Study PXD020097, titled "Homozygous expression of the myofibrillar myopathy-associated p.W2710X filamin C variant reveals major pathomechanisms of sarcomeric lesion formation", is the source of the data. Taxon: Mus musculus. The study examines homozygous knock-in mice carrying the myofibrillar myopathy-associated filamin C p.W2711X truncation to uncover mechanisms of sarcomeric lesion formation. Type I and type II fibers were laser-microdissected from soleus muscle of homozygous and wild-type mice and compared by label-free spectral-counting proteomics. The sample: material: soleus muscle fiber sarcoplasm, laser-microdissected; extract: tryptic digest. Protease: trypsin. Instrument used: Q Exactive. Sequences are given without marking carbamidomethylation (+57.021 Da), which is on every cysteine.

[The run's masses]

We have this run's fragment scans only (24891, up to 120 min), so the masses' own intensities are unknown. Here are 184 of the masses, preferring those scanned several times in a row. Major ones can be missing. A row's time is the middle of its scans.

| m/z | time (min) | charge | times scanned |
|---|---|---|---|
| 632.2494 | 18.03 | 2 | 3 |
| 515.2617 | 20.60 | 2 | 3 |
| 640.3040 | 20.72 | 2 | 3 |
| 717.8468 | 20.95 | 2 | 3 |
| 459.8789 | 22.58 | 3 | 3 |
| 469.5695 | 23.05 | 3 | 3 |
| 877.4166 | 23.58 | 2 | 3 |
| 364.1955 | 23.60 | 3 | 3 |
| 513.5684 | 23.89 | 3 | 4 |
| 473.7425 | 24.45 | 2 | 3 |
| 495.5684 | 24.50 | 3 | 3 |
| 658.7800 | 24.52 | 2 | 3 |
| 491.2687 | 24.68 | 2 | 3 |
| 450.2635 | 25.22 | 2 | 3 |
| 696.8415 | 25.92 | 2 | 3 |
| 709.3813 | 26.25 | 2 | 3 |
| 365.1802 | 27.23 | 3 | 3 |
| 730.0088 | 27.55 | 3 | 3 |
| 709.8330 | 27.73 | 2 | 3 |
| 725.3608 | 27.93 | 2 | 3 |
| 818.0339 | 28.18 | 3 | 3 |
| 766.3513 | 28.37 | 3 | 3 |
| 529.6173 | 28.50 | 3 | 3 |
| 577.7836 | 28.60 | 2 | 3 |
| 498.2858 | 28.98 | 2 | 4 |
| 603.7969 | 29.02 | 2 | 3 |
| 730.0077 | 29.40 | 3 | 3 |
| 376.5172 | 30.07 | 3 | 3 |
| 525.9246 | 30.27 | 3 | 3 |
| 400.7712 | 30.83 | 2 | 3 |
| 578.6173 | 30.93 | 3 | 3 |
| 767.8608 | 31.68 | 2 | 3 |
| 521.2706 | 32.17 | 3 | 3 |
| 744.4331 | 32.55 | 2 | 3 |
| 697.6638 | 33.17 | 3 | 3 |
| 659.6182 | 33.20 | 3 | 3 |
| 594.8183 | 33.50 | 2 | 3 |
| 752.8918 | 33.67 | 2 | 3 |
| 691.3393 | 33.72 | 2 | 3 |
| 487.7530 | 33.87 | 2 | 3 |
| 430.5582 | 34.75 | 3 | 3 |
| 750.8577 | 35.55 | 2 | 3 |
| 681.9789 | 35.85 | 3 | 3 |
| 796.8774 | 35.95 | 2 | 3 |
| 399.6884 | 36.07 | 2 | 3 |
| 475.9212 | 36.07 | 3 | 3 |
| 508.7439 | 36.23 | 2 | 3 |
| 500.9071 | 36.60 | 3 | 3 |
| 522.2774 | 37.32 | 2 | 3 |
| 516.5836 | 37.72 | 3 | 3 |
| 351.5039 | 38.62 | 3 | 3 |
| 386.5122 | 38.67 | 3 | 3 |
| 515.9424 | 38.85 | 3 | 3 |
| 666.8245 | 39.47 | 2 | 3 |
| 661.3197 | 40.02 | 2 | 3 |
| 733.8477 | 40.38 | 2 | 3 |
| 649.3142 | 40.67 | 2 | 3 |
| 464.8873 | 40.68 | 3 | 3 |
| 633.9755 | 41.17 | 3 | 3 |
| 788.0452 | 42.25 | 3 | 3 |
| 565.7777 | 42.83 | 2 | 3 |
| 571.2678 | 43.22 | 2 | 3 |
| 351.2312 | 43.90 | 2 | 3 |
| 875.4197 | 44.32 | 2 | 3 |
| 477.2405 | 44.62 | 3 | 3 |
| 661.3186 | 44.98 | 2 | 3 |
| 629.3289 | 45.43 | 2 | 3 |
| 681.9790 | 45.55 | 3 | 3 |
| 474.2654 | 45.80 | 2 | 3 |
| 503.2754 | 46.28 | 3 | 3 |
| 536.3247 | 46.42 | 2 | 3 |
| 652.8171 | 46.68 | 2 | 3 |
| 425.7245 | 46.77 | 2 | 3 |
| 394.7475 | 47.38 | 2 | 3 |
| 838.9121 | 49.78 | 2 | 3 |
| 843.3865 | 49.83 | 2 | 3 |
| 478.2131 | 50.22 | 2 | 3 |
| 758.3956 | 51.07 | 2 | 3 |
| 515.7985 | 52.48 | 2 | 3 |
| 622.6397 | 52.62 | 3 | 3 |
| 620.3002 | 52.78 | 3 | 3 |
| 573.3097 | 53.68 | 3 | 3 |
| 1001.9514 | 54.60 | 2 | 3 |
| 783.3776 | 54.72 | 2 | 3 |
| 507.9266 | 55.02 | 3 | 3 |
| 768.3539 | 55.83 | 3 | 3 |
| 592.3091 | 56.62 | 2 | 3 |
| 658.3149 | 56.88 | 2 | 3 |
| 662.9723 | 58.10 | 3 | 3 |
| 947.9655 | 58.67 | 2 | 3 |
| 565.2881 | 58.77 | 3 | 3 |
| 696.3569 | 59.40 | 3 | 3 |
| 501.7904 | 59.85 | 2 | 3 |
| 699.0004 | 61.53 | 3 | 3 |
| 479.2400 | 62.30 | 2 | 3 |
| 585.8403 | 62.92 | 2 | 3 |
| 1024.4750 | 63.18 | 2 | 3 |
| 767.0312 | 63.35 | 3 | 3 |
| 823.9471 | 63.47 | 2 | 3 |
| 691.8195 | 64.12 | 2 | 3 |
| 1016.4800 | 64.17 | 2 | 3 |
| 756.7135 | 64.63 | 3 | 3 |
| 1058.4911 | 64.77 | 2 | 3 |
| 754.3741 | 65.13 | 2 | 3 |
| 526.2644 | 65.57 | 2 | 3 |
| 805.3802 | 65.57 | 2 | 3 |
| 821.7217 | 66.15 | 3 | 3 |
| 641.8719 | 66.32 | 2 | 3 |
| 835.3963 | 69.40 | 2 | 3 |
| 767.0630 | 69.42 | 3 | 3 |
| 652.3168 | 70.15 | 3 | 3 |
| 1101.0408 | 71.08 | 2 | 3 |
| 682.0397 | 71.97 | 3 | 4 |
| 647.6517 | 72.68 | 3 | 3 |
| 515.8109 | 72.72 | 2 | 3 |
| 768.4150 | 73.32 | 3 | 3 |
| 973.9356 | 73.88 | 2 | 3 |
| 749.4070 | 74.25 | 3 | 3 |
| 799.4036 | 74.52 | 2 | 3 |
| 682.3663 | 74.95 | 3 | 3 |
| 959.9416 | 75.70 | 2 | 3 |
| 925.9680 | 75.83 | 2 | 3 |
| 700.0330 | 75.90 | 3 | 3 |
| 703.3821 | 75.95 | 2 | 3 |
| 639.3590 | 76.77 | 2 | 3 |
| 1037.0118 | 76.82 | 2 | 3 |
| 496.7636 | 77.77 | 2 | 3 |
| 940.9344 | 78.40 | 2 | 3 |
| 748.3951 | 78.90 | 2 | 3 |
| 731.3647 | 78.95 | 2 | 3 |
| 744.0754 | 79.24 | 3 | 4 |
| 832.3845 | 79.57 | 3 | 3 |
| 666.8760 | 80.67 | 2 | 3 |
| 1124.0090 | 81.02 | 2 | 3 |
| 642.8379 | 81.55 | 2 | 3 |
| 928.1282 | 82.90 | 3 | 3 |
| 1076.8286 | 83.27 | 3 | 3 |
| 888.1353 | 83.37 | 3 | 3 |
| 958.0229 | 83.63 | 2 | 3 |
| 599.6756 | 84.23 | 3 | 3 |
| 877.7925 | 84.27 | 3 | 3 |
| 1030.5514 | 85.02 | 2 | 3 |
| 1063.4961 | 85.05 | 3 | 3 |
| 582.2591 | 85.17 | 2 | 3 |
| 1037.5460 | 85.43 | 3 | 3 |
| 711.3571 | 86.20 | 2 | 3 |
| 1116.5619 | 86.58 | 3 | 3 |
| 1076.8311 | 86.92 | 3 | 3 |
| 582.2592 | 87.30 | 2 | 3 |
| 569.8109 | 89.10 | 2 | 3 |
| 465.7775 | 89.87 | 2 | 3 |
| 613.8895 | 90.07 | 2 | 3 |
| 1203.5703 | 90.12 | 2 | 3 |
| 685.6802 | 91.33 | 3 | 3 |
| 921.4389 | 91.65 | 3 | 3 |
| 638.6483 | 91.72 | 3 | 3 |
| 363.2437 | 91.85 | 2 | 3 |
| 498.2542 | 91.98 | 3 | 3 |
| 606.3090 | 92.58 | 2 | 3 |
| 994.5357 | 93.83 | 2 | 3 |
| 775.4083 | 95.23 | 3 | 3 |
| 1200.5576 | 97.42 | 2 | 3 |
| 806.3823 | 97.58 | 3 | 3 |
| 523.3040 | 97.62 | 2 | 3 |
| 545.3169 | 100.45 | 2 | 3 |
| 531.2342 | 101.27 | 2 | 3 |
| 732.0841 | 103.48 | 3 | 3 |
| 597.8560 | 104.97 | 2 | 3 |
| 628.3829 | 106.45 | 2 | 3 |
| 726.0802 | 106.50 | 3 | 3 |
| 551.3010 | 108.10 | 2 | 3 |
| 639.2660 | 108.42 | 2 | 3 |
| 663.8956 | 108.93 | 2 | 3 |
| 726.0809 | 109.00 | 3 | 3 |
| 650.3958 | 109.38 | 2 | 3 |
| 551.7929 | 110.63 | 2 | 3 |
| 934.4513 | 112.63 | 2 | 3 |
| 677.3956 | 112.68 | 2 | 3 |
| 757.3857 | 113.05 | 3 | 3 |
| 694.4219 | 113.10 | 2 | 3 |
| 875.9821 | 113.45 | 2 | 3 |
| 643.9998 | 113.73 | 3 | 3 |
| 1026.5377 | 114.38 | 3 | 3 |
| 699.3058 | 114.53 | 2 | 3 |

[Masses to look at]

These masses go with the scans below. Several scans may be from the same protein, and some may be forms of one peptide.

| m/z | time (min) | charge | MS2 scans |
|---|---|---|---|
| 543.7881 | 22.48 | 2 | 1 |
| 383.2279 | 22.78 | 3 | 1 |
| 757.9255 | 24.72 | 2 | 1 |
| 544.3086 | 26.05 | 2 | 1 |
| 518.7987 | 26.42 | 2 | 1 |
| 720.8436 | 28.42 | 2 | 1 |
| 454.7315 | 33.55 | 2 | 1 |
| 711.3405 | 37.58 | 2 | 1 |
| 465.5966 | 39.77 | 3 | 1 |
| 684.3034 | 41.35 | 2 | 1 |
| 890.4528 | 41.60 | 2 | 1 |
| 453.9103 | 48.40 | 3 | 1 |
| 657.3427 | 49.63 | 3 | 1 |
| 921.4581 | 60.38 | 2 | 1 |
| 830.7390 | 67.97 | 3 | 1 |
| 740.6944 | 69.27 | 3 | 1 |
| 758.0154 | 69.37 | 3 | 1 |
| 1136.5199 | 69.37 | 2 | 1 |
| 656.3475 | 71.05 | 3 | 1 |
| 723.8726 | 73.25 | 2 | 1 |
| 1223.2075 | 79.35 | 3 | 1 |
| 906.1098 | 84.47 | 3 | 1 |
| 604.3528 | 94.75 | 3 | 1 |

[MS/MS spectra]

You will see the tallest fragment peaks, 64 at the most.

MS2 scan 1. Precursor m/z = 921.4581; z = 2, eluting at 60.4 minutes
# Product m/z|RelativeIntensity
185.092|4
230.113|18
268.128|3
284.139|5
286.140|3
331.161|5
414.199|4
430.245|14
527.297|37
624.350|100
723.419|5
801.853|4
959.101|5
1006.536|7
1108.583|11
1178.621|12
Best match: TQTTTMATGPEVPPPWK - 99%
Protein: Titin (Ttn, A2ASS6)
Peak identities: 624.350 [y5]; 527.297 [y4]; 230.113 [b2]; 430.245 [y3]; 1178.621 [y11]; 1006.536 [y9]; 331.161 [b3]; 723.419 [y6]; 284.139 [int. PW]; 414.199 [b4-18]

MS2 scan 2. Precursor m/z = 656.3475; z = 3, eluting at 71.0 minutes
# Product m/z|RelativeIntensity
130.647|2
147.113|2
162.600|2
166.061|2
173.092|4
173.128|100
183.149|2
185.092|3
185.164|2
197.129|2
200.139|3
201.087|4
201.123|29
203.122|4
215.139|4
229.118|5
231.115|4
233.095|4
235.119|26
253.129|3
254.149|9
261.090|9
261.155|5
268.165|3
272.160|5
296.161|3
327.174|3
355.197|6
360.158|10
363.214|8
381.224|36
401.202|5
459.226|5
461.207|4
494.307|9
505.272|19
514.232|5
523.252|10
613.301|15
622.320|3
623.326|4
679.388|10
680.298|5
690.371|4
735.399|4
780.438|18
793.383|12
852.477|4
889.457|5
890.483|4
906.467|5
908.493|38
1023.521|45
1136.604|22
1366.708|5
Best match: SIATVEMVIDGATGQLPHK - 99%
Protein: Titin (Ttn, A2ASS6)
Peak identities: 173.128 [a2]; 1023.521 [y10]; 908.493 [y9]; 381.224 [y3]; 201.123 [b2]; 235.119 [int. PH]; 1136.604 [y11]; 780.438 [y7]; 360.158 [int. VEM]; 679.388 [y6]; 494.307 [y4]; 261.090 [int. EM]; 254.149 [b3-18]; 363.214 [y3-18]; 355.197 [b4-18]; 229.118 [int. VE]; 272.160 [b3]; 459.226 [int. VEMV]; 1366.708 [y13]; 401.202 [int. ATVE]; 233.095 [int. EM-28]; 231.115 [int. MV]; 173.092 [int. AT]; 890.483 [y9-18]; 203.122 [int. MV-28]; 461.207 [int. TVEM]; 147.113 [y1]

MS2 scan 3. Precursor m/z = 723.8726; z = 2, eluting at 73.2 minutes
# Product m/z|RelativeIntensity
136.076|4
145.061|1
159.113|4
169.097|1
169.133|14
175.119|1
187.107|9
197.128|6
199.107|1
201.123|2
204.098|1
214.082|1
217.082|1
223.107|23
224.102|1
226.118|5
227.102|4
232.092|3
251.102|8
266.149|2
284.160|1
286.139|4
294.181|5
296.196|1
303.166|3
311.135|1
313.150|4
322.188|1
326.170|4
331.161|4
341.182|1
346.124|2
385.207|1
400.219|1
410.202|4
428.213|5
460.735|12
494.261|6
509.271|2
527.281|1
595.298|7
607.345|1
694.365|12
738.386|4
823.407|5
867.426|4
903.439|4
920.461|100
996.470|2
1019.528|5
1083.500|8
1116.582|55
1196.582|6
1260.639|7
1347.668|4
Best match: VSGSPVPEVSWFR - 99%
Protein: Titin (Ttn, A2ASS6)
Peak identities: 920.461 [y7]; 1116.582 [y9]; 169.133 [int. PV-28]; 460.735 [y7(2+)]; 694.365 [y5]; 187.107 [b2]; 595.298 [y4]; 1260.639 [y11]; 197.128 [int. PV]; 226.118 [b3-18]; 1019.528 [y8]; 823.407 [y6]; 428.213 [b5]; 294.181 [int. PVP]; 313.150 [b4-18]; 1347.668 [y12]; 331.161 [b4]; 227.102 [int. PE]; 410.202 [b5-18]; 159.113 [a2]; 903.439 [y7-17]; 326.170 [int. VPE]; 232.092 [int. SGS]; 303.166 [a4]; 509.271 [b6-18]; 266.149 [int. SPV-18]; 169.097 [b2-18]; 400.219 [a5]; 199.107 [int. PE-28]; 341.182 [int. GSPV]; 145.061 [int. SG]; 175.119 [y1]; 527.281 [b6]; 322.188 [y2]; 214.082 [int. SGS-18]; 284.160 [int. SPV]

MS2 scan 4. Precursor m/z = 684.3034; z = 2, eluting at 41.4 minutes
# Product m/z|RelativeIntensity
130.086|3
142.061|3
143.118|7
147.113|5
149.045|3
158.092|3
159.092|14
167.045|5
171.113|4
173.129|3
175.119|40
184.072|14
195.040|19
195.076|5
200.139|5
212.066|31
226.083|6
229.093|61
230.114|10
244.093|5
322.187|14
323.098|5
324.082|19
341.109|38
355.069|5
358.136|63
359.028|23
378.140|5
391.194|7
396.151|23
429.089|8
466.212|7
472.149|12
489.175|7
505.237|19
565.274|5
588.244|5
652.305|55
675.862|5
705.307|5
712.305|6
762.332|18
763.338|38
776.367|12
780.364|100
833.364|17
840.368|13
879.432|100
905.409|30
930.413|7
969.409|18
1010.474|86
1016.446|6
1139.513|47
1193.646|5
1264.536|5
Best match: NNEMVQFNTDR - 99%
Protein: Myotilin (Myot, Q9JIF9)
Peak identities: 879.432 [y7]; 780.364 [y6]; 1010.474 [y8]; 358.136 [b3]; 229.093 [b2]; 652.305 [y5]; 1139.513 [y9]; 175.119 [y1]; 341.109 [b3-17]; 763.338 [y6-17]; 212.066 [b2-17]; 505.237 [y4]; 472.149 [b4-17]; 489.175 [b4]; 391.194 [y3]; 226.083 [int. NE-18]; 588.244 [b5]; 244.093 [int. NE]; 158.092 [y1-17]
Likely co-fragmented peptide: GITQEQM(ox)NEFR [z=2] - 171.113 [b2]; 322.187 [y2]; 565.274 [y4]; 712.305 [y5]; 840.368 [y6]; 969.409 [y7]

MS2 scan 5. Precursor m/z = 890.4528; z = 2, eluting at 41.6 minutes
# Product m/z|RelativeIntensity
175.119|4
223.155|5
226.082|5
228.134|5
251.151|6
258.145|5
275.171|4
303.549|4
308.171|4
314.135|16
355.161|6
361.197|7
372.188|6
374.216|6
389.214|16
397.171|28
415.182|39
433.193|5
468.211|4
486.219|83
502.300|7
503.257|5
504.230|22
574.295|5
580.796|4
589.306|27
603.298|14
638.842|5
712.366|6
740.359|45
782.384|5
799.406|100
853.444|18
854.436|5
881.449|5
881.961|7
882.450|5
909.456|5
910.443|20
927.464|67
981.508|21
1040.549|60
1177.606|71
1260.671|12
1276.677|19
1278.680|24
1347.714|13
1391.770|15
Best match: (fo)-TTTTAVHIQPAQEQAR - 85%
Protein: Titin (Ttn, A2ASS6)
Peak identities: 799.406 [y7]; 486.219 [b5-18]; 1177.606 [y10]; 927.464 [y8]; 1040.549 [y9]; 740.359 [b7]; 415.182 [b4-18]; 589.306 [y10(2+)]; 504.230 [b5]; 981.508 [b9]; 910.443 [y8-17]; 1276.677 [y11]; 853.444 [b8]; 314.135 [b3-18]; 603.298 [b6]; 1347.714 [y12]; 374.216 [y3]; 712.366 [a7]; 251.151 [int. HI]; 881.449 [precursor-18(2+)]; 782.384 [y7-17]; 638.842 [y11(2+)]; 909.456 [y8-18]; 503.257 [y4]; 223.155 [int. HI-28]; 433.193 [b4]; 175.119 [y1]; 580.796 [y10-17(2+)]; 308.171 [int. AVH]

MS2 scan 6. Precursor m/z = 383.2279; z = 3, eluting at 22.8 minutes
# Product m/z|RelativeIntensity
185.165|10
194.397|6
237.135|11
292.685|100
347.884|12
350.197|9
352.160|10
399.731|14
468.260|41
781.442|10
Best match: LVHVDK(fo)RPR - 85%
Protein: Titin (Ttn, A2ASS6)
Peak identities: 292.685 [y4(2+)]; 468.260 [y7(2+)]; 399.731 [y6(2+)]; 237.135 [int. VH]; 352.160 [int. HVD]; 185.165 [a2]; 781.442 [y6-17]; 350.197 [y5(2+)]

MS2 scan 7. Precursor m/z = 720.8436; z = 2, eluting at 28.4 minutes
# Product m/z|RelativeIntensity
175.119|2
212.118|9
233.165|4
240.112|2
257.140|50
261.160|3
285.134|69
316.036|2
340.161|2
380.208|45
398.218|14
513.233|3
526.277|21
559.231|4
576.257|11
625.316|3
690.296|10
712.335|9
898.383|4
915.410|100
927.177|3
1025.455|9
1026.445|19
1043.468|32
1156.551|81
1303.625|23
Best match: HFIQPQNPCGSR - 99%
Protein: Myotilin (Myot, Q9JIF9)
Peak identities: 915.410 [y8]; 1156.551 [y10]; 285.134 [b2]; 257.140 [a2]; 380.208 [b3-18]; 1043.468 [y9]; 1303.625 [y11]; 526.277 [b4]; 1026.445 [y9-17]; 398.218 [b3]; 576.257 [y5]; 690.296 [y6]; 712.335 [precursor-17(2+)]; 1025.455 [y9-18]; 898.383 [y8-17]; 559.231 [y5-17]; 233.165 [int. FI-28]; 513.233 [y9-18(2+)]; 261.160 [int. FI]; 340.161 [int. PQN]; 175.119 [y1]

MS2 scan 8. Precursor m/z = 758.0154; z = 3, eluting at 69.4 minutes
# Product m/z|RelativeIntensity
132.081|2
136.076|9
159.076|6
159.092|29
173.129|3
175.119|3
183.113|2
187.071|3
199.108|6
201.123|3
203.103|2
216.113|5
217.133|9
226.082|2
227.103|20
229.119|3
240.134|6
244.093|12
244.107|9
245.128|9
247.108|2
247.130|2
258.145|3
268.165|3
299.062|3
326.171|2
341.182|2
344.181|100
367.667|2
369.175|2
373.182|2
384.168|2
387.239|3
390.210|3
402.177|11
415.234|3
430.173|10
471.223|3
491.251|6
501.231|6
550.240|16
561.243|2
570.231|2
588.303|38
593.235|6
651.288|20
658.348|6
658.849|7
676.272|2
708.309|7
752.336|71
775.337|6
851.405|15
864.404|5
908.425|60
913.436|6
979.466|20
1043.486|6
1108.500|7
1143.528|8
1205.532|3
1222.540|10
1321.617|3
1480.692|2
Best match: DAGWYTVSAVNEAGVTTCNTR - 99%
Protein: Myotilin (Myot, Q9JIF9)
Peak identities: 752.336 [y6]; 908.425 [y8]; 159.092 [imm(W)]; 979.466 [y9]; 651.288 [y5]; 550.240 [y4]; 851.405 [y7]; 244.093 [b3]; 402.177 [a4]; 1222.540 [y11]; 430.173 [b4]; 244.107 [int. GW]; 136.076 [imm(Y)]; 1108.500 [y10]; 240.134 [int. VSA-18]; 159.076 [a2]; 1043.486 [y19(2+)]; 593.235 [b5]; 775.337 [b7-18]; 216.113 [int. GW-28]; 187.071 [b2]; 1321.617 [y12]; 175.119 [y1]; 390.210 [y3]; 173.129 [int. TV-28]; 258.145 [int. VSA]; 201.123 [int. TV]; 1205.532 [y11-17]; 183.113 [int. TV-18]; 226.082 [b3-18]; 367.667 [y6-18(2+)]; 373.182 [y3-17]; 676.272 [b6-18]; 203.103 [int. TT]

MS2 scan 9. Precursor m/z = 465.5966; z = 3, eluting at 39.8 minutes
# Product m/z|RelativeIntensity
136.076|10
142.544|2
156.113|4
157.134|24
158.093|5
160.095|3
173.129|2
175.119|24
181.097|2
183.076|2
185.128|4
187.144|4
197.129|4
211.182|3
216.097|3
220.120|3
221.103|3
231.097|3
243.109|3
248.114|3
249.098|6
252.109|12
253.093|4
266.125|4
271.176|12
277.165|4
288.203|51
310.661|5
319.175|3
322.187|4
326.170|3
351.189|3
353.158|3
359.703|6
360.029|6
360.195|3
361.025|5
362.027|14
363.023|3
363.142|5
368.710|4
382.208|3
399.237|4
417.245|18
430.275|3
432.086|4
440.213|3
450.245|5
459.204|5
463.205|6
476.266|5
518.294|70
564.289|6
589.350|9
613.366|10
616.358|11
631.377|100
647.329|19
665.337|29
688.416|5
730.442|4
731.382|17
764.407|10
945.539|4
Best match: ALQHNTVLTELR - 99%
Protein: Leiomodin-2 (Lmod2, Q3UHZ5)
Peak identities: 631.377 [y5]; 518.294 [y4]; 288.203 [y2]; 665.337 [b6]; 175.119 [y1]; 157.134 [a2]; 647.329 [b6-18]; 417.245 [y3]; 271.176 [y2-17]; 252.109 [int. HN]; 764.407 [b7]; 613.366 [y5-18]; 564.289 [b5]; 158.093 [y1-17]; 450.245 [b4]; 185.128 [b2]; 730.442 [y6]; 945.539 [y8]; 266.125 [int. QH]; 399.237 [y3-18]; 231.097 [int. TE]; 353.158 [int. HNT]; 216.097 [int. NT]

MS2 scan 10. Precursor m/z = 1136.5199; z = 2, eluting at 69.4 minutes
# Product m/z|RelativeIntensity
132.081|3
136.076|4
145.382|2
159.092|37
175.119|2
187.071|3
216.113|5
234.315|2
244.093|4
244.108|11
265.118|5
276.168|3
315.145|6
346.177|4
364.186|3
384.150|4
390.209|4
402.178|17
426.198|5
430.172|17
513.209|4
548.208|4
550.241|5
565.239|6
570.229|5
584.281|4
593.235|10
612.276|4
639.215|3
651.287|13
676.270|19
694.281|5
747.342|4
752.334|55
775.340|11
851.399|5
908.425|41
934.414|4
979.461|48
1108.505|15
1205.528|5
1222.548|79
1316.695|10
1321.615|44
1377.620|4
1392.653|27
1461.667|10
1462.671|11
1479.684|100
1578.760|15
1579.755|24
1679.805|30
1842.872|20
Same neutral mass as scan 8, in a different charge state and at about the same time. Recurring here: that scan's y5, y6, y7, y8, y9, y10, y11 and y12.
Best match: DAGWYTVSAVNEAGVTTCNTR - 99%
Protein: Myotilin (Myot, Q9JIF9)
Peak identities: 1479.684 [y14]; 1222.548 [y11]; 752.334 [y6]; 979.461 [y9]; 1321.615 [y12]; 908.425 [y8]; 159.092 [imm(W)]; 1679.805 [y16]; 1392.653 [y13]; 1579.755 [y15 iso1]; 1842.872 [y17]; 676.270 [b6-18]; 430.172 [b4]; 402.178 [a4]; 1108.505 [y10]; 1578.760 [y15]; 651.287 [y5]; 775.340 [b7-18]; 244.108 [int. GW]; 1462.671 [y14-17]; 1461.667 [y14-18]; 593.235 [b5]; 565.239 [a5]; 315.145 [int. AGW]; 1205.528 [y11-17]; 851.399 [y7]; 550.241 [y4]; 216.113 [int. GW-28]; 265.118 [int. YT]; 694.281 [b6]; 346.177 [int. YTV-18]; 390.209 [y3]; 136.076 [imm(Y)]; 244.093 [b3]; 187.071 [b2]; 364.186 [int. YTV]; 276.168 [y2]; 175.119 [y1]

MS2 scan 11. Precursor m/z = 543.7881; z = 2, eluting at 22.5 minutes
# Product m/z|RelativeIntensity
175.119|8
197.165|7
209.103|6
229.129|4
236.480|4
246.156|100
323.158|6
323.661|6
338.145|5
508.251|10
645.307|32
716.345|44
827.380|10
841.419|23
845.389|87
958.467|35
Best match: KIEAHFDAR - 99%
Protein: Titin (Ttn, A2ASS6)
Peak identities: 246.156 [y2]; 845.389 [y7]; 716.345 [y6]; 958.467 [y8]; 645.307 [y5]; 841.419 [b7]; 827.380 [y7-18]; 508.251 [y4]; 175.119 [y1]; 323.158 [y5(2+)]; 209.103 [int. AH]; 338.145 [int. EAH]; 229.129 [y2-17]

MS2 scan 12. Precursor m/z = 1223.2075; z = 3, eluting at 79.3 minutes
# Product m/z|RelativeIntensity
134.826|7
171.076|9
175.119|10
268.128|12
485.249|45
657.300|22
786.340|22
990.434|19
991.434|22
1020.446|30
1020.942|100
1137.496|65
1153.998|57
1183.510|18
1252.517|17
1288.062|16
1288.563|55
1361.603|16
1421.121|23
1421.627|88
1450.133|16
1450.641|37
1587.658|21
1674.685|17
Best match: GSQGSQGPAGPP(ox)GPP(ox)GPP(ox)GPP(ox)GVSGGGYDFGFEGDFYR - 25%
Protein: Collagen alpha-2(I) chain (Col1a2, Q01149), if the peptide is right
Peak identities: 1137.496 [y9]; 1153.998 [y22(2+)]; 485.249 [y3]; 1020.446 [y19(2+)]; 1421.121 [y28(2+)]; 657.300 [y5]; 991.434 [y8 iso1]; 786.340 [y6]; 990.434 [y8]; 1252.517 [y10]; 1361.603 [b16]; 268.128 [int. GPP(ox)]; 175.119 [y1]; 171.076 [int. P(ox)G]

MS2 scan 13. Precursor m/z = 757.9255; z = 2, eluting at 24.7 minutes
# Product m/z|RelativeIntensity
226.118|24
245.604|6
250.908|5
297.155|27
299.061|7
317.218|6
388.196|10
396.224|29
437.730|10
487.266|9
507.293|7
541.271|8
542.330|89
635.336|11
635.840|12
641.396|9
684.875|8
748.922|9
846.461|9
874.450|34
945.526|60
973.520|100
Best match: RPASEPHVVPQAVK - 99%
Protein: Titin (Ttn, A2ASS6)
Peak identities: 973.520 [b9]; 542.330 [y5]; 945.526 [a9]; 874.450 [b8]; 396.224 [int. VPQA]; 297.155 [int. PQA]; 226.118 [int. PQ]; 635.840 [b12(2+) iso1]; 635.336 [b12(2+)]; 388.196 [b7(2+)]; 437.730 [b8(2+)]; 487.266 [b9(2+)]; 641.396 [y6]; 748.922 [precursor-18(2+)]; 846.461 [a8]; 541.271 [b5]; 684.875 [b13(2+)]; 317.218 [y3]

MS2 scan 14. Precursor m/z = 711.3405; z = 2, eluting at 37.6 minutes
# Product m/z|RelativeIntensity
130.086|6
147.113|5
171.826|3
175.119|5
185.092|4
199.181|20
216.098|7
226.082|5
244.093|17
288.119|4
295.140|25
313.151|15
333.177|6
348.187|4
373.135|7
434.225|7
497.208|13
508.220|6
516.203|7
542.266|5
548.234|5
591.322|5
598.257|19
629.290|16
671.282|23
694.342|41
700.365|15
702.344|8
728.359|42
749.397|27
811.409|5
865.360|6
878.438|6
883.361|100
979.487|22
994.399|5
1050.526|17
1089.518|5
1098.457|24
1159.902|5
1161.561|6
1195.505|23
Best match: ILPSQPDYCNSK - 99%
Protein: Myotilin (Myot, Q9JIF9)
Peak identities: 883.361 [y7]; 295.140 [int. PSQ-18]; 1098.457 [y9]; 671.282 [y5]; 1195.505 [y10]; 199.181 [a2]; 598.257 [y10(2+)]; 313.151 [int. PSQ]; 497.208 [y8-18(2+)]; 216.098 [int. SQ]; 508.220 [y4]; 130.086 [y1-17]; 994.399 [y8-17]; 147.113 [y1]; 348.187 [y3]; 185.092 [int. PS]

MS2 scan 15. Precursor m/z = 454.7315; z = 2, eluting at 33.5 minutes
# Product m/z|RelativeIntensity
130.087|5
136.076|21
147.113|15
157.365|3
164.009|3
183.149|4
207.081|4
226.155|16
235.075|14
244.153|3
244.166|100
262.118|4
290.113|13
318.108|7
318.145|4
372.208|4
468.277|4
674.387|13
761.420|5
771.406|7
Best match: M(ox)SGYPLPK - 99%
Protein: Titin (Ttn, A2ASS6)
Peak identities: 244.166 [y2]; 136.076 [imm(Y)]; 226.155 [y2-18]; 147.113 [y1]; 235.075 [b2]; 674.387 [y6]; 761.420 [y7]; 130.087 [y1-17]; 372.208 [y7-18(2+)]; 318.145 [int. GYP]; 207.081 [a2]

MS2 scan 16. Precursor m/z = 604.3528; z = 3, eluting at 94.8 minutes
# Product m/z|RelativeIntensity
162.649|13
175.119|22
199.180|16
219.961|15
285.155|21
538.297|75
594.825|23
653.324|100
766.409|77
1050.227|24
Best match: LLLQGVPPNIIDSYLR - 90%
Protein: Myosin-binding protein C, slow-type (Mybpc1, A0A571BEN1)
Peak identities: 653.324 [y5]; 766.409 [y6]; 538.297 [y4]; 175.119 [y1]; 285.155 [int. QGV]; 199.180 [a2]

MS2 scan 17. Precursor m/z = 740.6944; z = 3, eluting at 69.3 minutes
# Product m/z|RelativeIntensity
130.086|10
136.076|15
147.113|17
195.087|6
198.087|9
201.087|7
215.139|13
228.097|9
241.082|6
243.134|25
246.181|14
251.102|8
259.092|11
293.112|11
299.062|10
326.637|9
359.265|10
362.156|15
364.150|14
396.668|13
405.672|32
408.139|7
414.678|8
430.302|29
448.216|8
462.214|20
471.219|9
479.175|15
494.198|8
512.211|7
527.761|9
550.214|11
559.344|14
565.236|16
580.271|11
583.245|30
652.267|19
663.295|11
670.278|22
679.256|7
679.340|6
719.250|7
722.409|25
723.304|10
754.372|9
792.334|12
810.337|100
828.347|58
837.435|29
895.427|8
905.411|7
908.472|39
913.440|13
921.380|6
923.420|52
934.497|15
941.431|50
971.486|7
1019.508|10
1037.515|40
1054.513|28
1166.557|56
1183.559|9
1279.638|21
Best match: HGETSASASLLEEADYEALVK - 99%
Protein: Titin (Ttn, A2ASS6)
Peak identities: 810.337 [b9-18]; 828.347 [b9]; 1166.557 [y10]; 923.420 [b10-18]; 941.431 [b10]; 1037.515 [y9]; 908.472 [y8]; 405.672 [b9-18(2+)]; 583.245 [b6]; 430.302 [y4]; 837.435 [y7]; 1054.513 [b11]; 243.134 [int. LE]; 722.409 [y6]; 670.278 [b7]; 1279.638 [y11]; 462.214 [b10-18(2+)]; 652.267 [b7-18]; 147.113 [y1]; 565.236 [b6-18]; 136.076 [imm(Y)]; 362.156 [b8-18(2+)]; 479.175 [int. EADY]; 559.344 [y5]; 246.181 [y2]; 364.150 [int. YEA]; 215.139 [int. LE-28]; 913.440 [a10]; 259.092 [int. EE]; 293.112 [int. YE]; 359.265 [y3]; 130.086 [y1-17]; 723.304 [b8-18]; 1019.508 [y9-18]; 326.637 [b7-18(2+)]; 471.219 [b10(2+)]; 527.761 [b11(2+)]; 1183.559 [b12]; 414.678 [b9(2+)]; 494.198 [b5-18]; 512.211 [b5]; 201.087 [int. EA]; 408.139 [int. DYE]; 195.087 [b2]; 241.082 [int. EE-18]

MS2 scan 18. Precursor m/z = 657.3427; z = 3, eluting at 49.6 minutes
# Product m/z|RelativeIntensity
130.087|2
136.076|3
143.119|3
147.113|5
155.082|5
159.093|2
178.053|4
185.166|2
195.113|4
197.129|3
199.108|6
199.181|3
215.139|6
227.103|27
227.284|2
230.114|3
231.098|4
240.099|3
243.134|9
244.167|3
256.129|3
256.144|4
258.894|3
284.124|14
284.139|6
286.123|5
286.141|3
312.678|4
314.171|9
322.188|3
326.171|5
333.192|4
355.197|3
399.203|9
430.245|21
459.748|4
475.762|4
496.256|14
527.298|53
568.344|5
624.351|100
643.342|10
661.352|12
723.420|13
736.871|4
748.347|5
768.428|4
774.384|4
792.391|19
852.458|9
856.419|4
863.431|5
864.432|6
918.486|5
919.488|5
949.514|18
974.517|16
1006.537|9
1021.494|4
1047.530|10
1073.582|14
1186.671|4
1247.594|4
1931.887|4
Relative to scan 1, this peptide measures about 128.10 Da heavier. Shared peaks include scan 1's y3, y4, y5, y6 and y9.
Best match: KTQTTTMATGPEVPPPWK - 99%
Protein: Titin (Ttn, A2ASS6)
Peak identities: 624.351 [y5]; 527.298 [y4]; 227.103 [int. PE]; 430.245 [y3]; 792.391 [b7]; 949.514 [y8]; 284.124 [int. GPE]; 723.420 [y6]; 661.352 [b6]; 643.342 [b6-18]; 1006.537 [y9]; 852.458 [y7]; 284.139 [int. PW]; 199.108 [int. PE-28]; 864.432 [b8 iso1]; 863.431 [b8]; 155.082 [int. GP]; 326.171 [int. PEV]; 147.113 [y1]; 256.144 [int. PW-28]; 774.384 [b7-18]; 1021.494 [b10]; 312.678 [y5(2+)]; 1247.594 [b12]; 195.113 [int. PP]; 333.192 [y2]; 230.114 [int. TQ]; 256.129 [int. TGP]; 197.129 [int. VP]; 159.093 [imm(W)]; 130.087 [y1-17]

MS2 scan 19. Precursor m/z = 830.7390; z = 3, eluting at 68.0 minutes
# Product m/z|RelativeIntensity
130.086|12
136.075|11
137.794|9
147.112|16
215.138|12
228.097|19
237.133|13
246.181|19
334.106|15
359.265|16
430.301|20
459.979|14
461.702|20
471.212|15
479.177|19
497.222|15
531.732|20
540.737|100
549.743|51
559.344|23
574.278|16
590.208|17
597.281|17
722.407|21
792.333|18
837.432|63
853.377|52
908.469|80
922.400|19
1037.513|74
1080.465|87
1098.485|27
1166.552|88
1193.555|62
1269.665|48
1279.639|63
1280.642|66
Relative to scan 17, this peptide measures about 270.13 Da heavier. Shared peaks include scan 17's y4, y5, y6, y7, y8, y9, y10 and y11. Moved by the same mass, divided by the ion's charge: scan 17's b6 to 853.377 (b8 here), b9 to 1098.485 (b11 here), b9(2+) to 549.743 (b11(2+) here).
Best match: NK(fo)HGETSASASLLEEADYEALVK - 80%; or (fo)-NKHGETSASASLLEEADYEALVK - 10%
Positional isomers that this scan does not fully resolve.
Protein: Titin (Ttn, A2ASS6)
Peak identities, assuming the first: 540.737 [b11-18(2+)]; 1166.552 [y10]; 1080.465 [b11-18]; 908.469 [y8]; 1037.513 [y9]; 1280.642 [y11 iso1]; 1279.639 [y11]; 837.432 [y7]; 1193.555 [b12-18]; 853.377 [b8]; 549.743 [b11(2+)]; 1098.485 [b11]; 559.344 [y5]; 722.407 [y6]; 430.301 [y4]; 461.702 [b9-18(2+)]; 922.400 [b9-18]; 246.181 [y2]; 479.177 [int. EADY]; 597.281 [b12-18(2+)]; 359.265 [y3]; 147.112 [y1]; 497.222 [b10-18(2+)]; 130.086 [y1-17]; 136.075 [b2(2+)]

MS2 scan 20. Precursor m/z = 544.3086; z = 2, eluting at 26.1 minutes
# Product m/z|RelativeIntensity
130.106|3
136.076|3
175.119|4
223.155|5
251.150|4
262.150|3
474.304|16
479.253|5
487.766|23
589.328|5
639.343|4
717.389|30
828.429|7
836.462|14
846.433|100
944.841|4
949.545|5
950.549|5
Best match: IKEQDLVSR - 99%
Protein: Titin (Ttn, A2ASS6)
Peak identities: 846.433 [y7]; 717.389 [y6]; 487.766 [y8(2+)]; 474.304 [y4]; 828.429 [y7-18]; 589.328 [y5]; 479.253 [y8-17(2+)]; 175.119 [y1]; 262.150 [y2]

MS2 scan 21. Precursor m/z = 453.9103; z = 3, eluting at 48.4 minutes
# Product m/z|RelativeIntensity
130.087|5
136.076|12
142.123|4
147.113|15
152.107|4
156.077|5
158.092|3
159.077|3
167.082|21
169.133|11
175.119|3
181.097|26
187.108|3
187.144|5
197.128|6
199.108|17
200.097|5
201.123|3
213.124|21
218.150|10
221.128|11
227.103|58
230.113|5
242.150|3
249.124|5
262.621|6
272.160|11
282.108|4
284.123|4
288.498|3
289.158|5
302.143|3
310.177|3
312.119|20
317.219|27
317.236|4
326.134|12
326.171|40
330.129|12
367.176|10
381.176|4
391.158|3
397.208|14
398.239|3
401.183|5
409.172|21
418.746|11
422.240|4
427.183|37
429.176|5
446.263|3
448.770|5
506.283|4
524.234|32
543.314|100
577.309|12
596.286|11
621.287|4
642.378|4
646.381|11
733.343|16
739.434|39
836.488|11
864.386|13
Best match: EEAPPPPVPEVAK - 99%
Protein: a variant or close relative of Titin (Ttn, A2ASS6)
Peak identities: 543.314 [y5]; 227.103 [int. PE]; 326.171 [int. VPE]; 739.434 [y7]; 427.183 [b4]; 524.234 [b5]; 317.219 [y3]; 409.172 [b4-18]; 312.119 [b3-18]; 199.108 [int. PE-28]; 147.113 [y1]; 397.208 [int. PEVA]; 330.129 [b3]; 418.746 [y8(2+)]; 836.488 [y8]; 169.133 [int. PV-28]; 272.160 [y5(2+)]; 218.150 [y2]; 197.128 [int. PV]; 130.087 [y1-17]; 642.378 [y6]; 621.287 [b6]; 446.263 [y4]; 201.123 [y2-17]

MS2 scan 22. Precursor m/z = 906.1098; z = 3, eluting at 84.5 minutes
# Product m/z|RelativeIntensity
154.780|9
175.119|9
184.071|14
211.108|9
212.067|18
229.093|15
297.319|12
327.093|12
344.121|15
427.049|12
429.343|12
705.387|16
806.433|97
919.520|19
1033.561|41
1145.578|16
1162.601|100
Best match: NNDPDTTEVNLNNIENITTQTLSR - 90%
Protein: Leiomodin-2 (Lmod2, Q3UHZ5)
Peak identities: 1162.601 [y10]; 806.433 [y7]; 1033.561 [y9]; 919.520 [y8]; 212.067 [b2-17]; 1145.578 [y10-17]; 705.387 [y6]; 229.093 [b2]; 344.121 [b3]; 327.093 [b3-17]; 175.119 [y1]

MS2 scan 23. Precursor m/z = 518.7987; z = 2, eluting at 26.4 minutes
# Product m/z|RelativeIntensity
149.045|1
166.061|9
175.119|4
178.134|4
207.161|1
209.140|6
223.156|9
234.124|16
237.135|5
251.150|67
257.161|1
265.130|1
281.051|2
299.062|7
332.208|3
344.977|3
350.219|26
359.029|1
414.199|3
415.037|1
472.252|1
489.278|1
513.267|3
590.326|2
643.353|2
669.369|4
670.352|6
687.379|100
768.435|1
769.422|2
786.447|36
Best match: LHVPTSQVR - 99%
Protein: Myotilin (Myot, Q9JIF9)
Peak identities: 687.379 [y6]; 251.150 [b2]; 786.447 [y7]; 350.219 [b3]; 223.156 [a2]; 209.140 [int. HV-28]; 670.352 [y6-17]; 237.135 [int. HV]; 669.369 [y6-18]; 175.119 [y1]; 332.208 [b3-18]; 513.267 [int. PTSQV]; 414.199 [int. PTSQ]; 590.326 [y5]; 769.422 [y7-17]; 489.278 [y4]; 768.435 [y7-18]; 257.161 [y2-17]; 472.252 [y4-17]

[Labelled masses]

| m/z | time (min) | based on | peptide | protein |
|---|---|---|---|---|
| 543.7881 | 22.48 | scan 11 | KIEAHFDAR | Ttn |
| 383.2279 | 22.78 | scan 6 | LVHVDK(fo)RPR | Ttn |
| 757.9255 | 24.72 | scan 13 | RPASEPHVVPQAVK | Ttn |
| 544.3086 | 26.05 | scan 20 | IKEQDLVSR | Ttn |
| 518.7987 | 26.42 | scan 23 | LHVPTSQVR | Myot |
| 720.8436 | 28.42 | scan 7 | HFIQPQNPCGSR | Myot |
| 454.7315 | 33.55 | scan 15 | M(ox)SGYPLPK | Ttn |
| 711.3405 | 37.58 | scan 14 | ILPSQPDYCNSK | Myot |
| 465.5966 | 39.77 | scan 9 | ALQHNTVLTELR | Lmod2 |
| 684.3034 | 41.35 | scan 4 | NNEMVQFNTDR | Myot |
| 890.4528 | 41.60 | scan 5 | (fo)-TTTTAVHIQPAQEQAR | Ttn |
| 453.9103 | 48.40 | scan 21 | EEAPPPPVPEVAK | a variant or close relative of Ttn |
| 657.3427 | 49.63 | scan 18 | KTQTTTMATGPEVPPPWK | Ttn |
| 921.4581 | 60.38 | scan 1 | TQTTTMATGPEVPPPWK | Ttn |
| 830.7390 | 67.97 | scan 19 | NK(fo)HGETSASASLLEEADYEALVK (site uncertain) | Ttn |
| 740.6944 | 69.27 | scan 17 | HGETSASASLLEEADYEALVK | Ttn |
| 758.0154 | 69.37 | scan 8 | DAGWYTVSAVNEAGVTTCNTR | Myot |
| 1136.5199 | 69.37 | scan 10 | DAGWYTVSAVNEAGVTTCNTR | Myot |
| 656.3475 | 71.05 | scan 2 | SIATVEMVIDGATGQLPHK | Ttn |
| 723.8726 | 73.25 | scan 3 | VSGSPVPEVSWFR | Ttn |
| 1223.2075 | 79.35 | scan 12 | GSQGSQGPAGPP(ox)GPP(ox)GPP(ox)GPP(ox)GVSGGGYDFGFEGDFYR (only a guess) | Col1a2, if the peptide is right |
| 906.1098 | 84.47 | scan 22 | NNDPDTTEVNLNNIENITTQTLSR | Lmod2 |
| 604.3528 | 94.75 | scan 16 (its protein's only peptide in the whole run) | LLLQGVPPNIIDSYLR | Mybpc1 (rests on one peptide) |

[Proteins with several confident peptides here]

- Scans 1, 2, 3, 5, 6, 11, 13, 15, 17, 18, 19, 20 and 21: 13 peptides of Titin (Ttn, A2ASS6) or of its close relatives.
- Scans 4, 7, 8, 10, 14 and 23: 5 peptides of Myotilin (Myot, Q9JIF9). These scans cover residues 9-20, 99-110, 218-226, 383-393 and 415-435 of its 496 residues.
- Scans 9 and 22: 2 peptides of Leiomodin-2 (Lmod2, Q3UHZ5). These scans cover residues 215-238 and 298-309 of its 550 residues.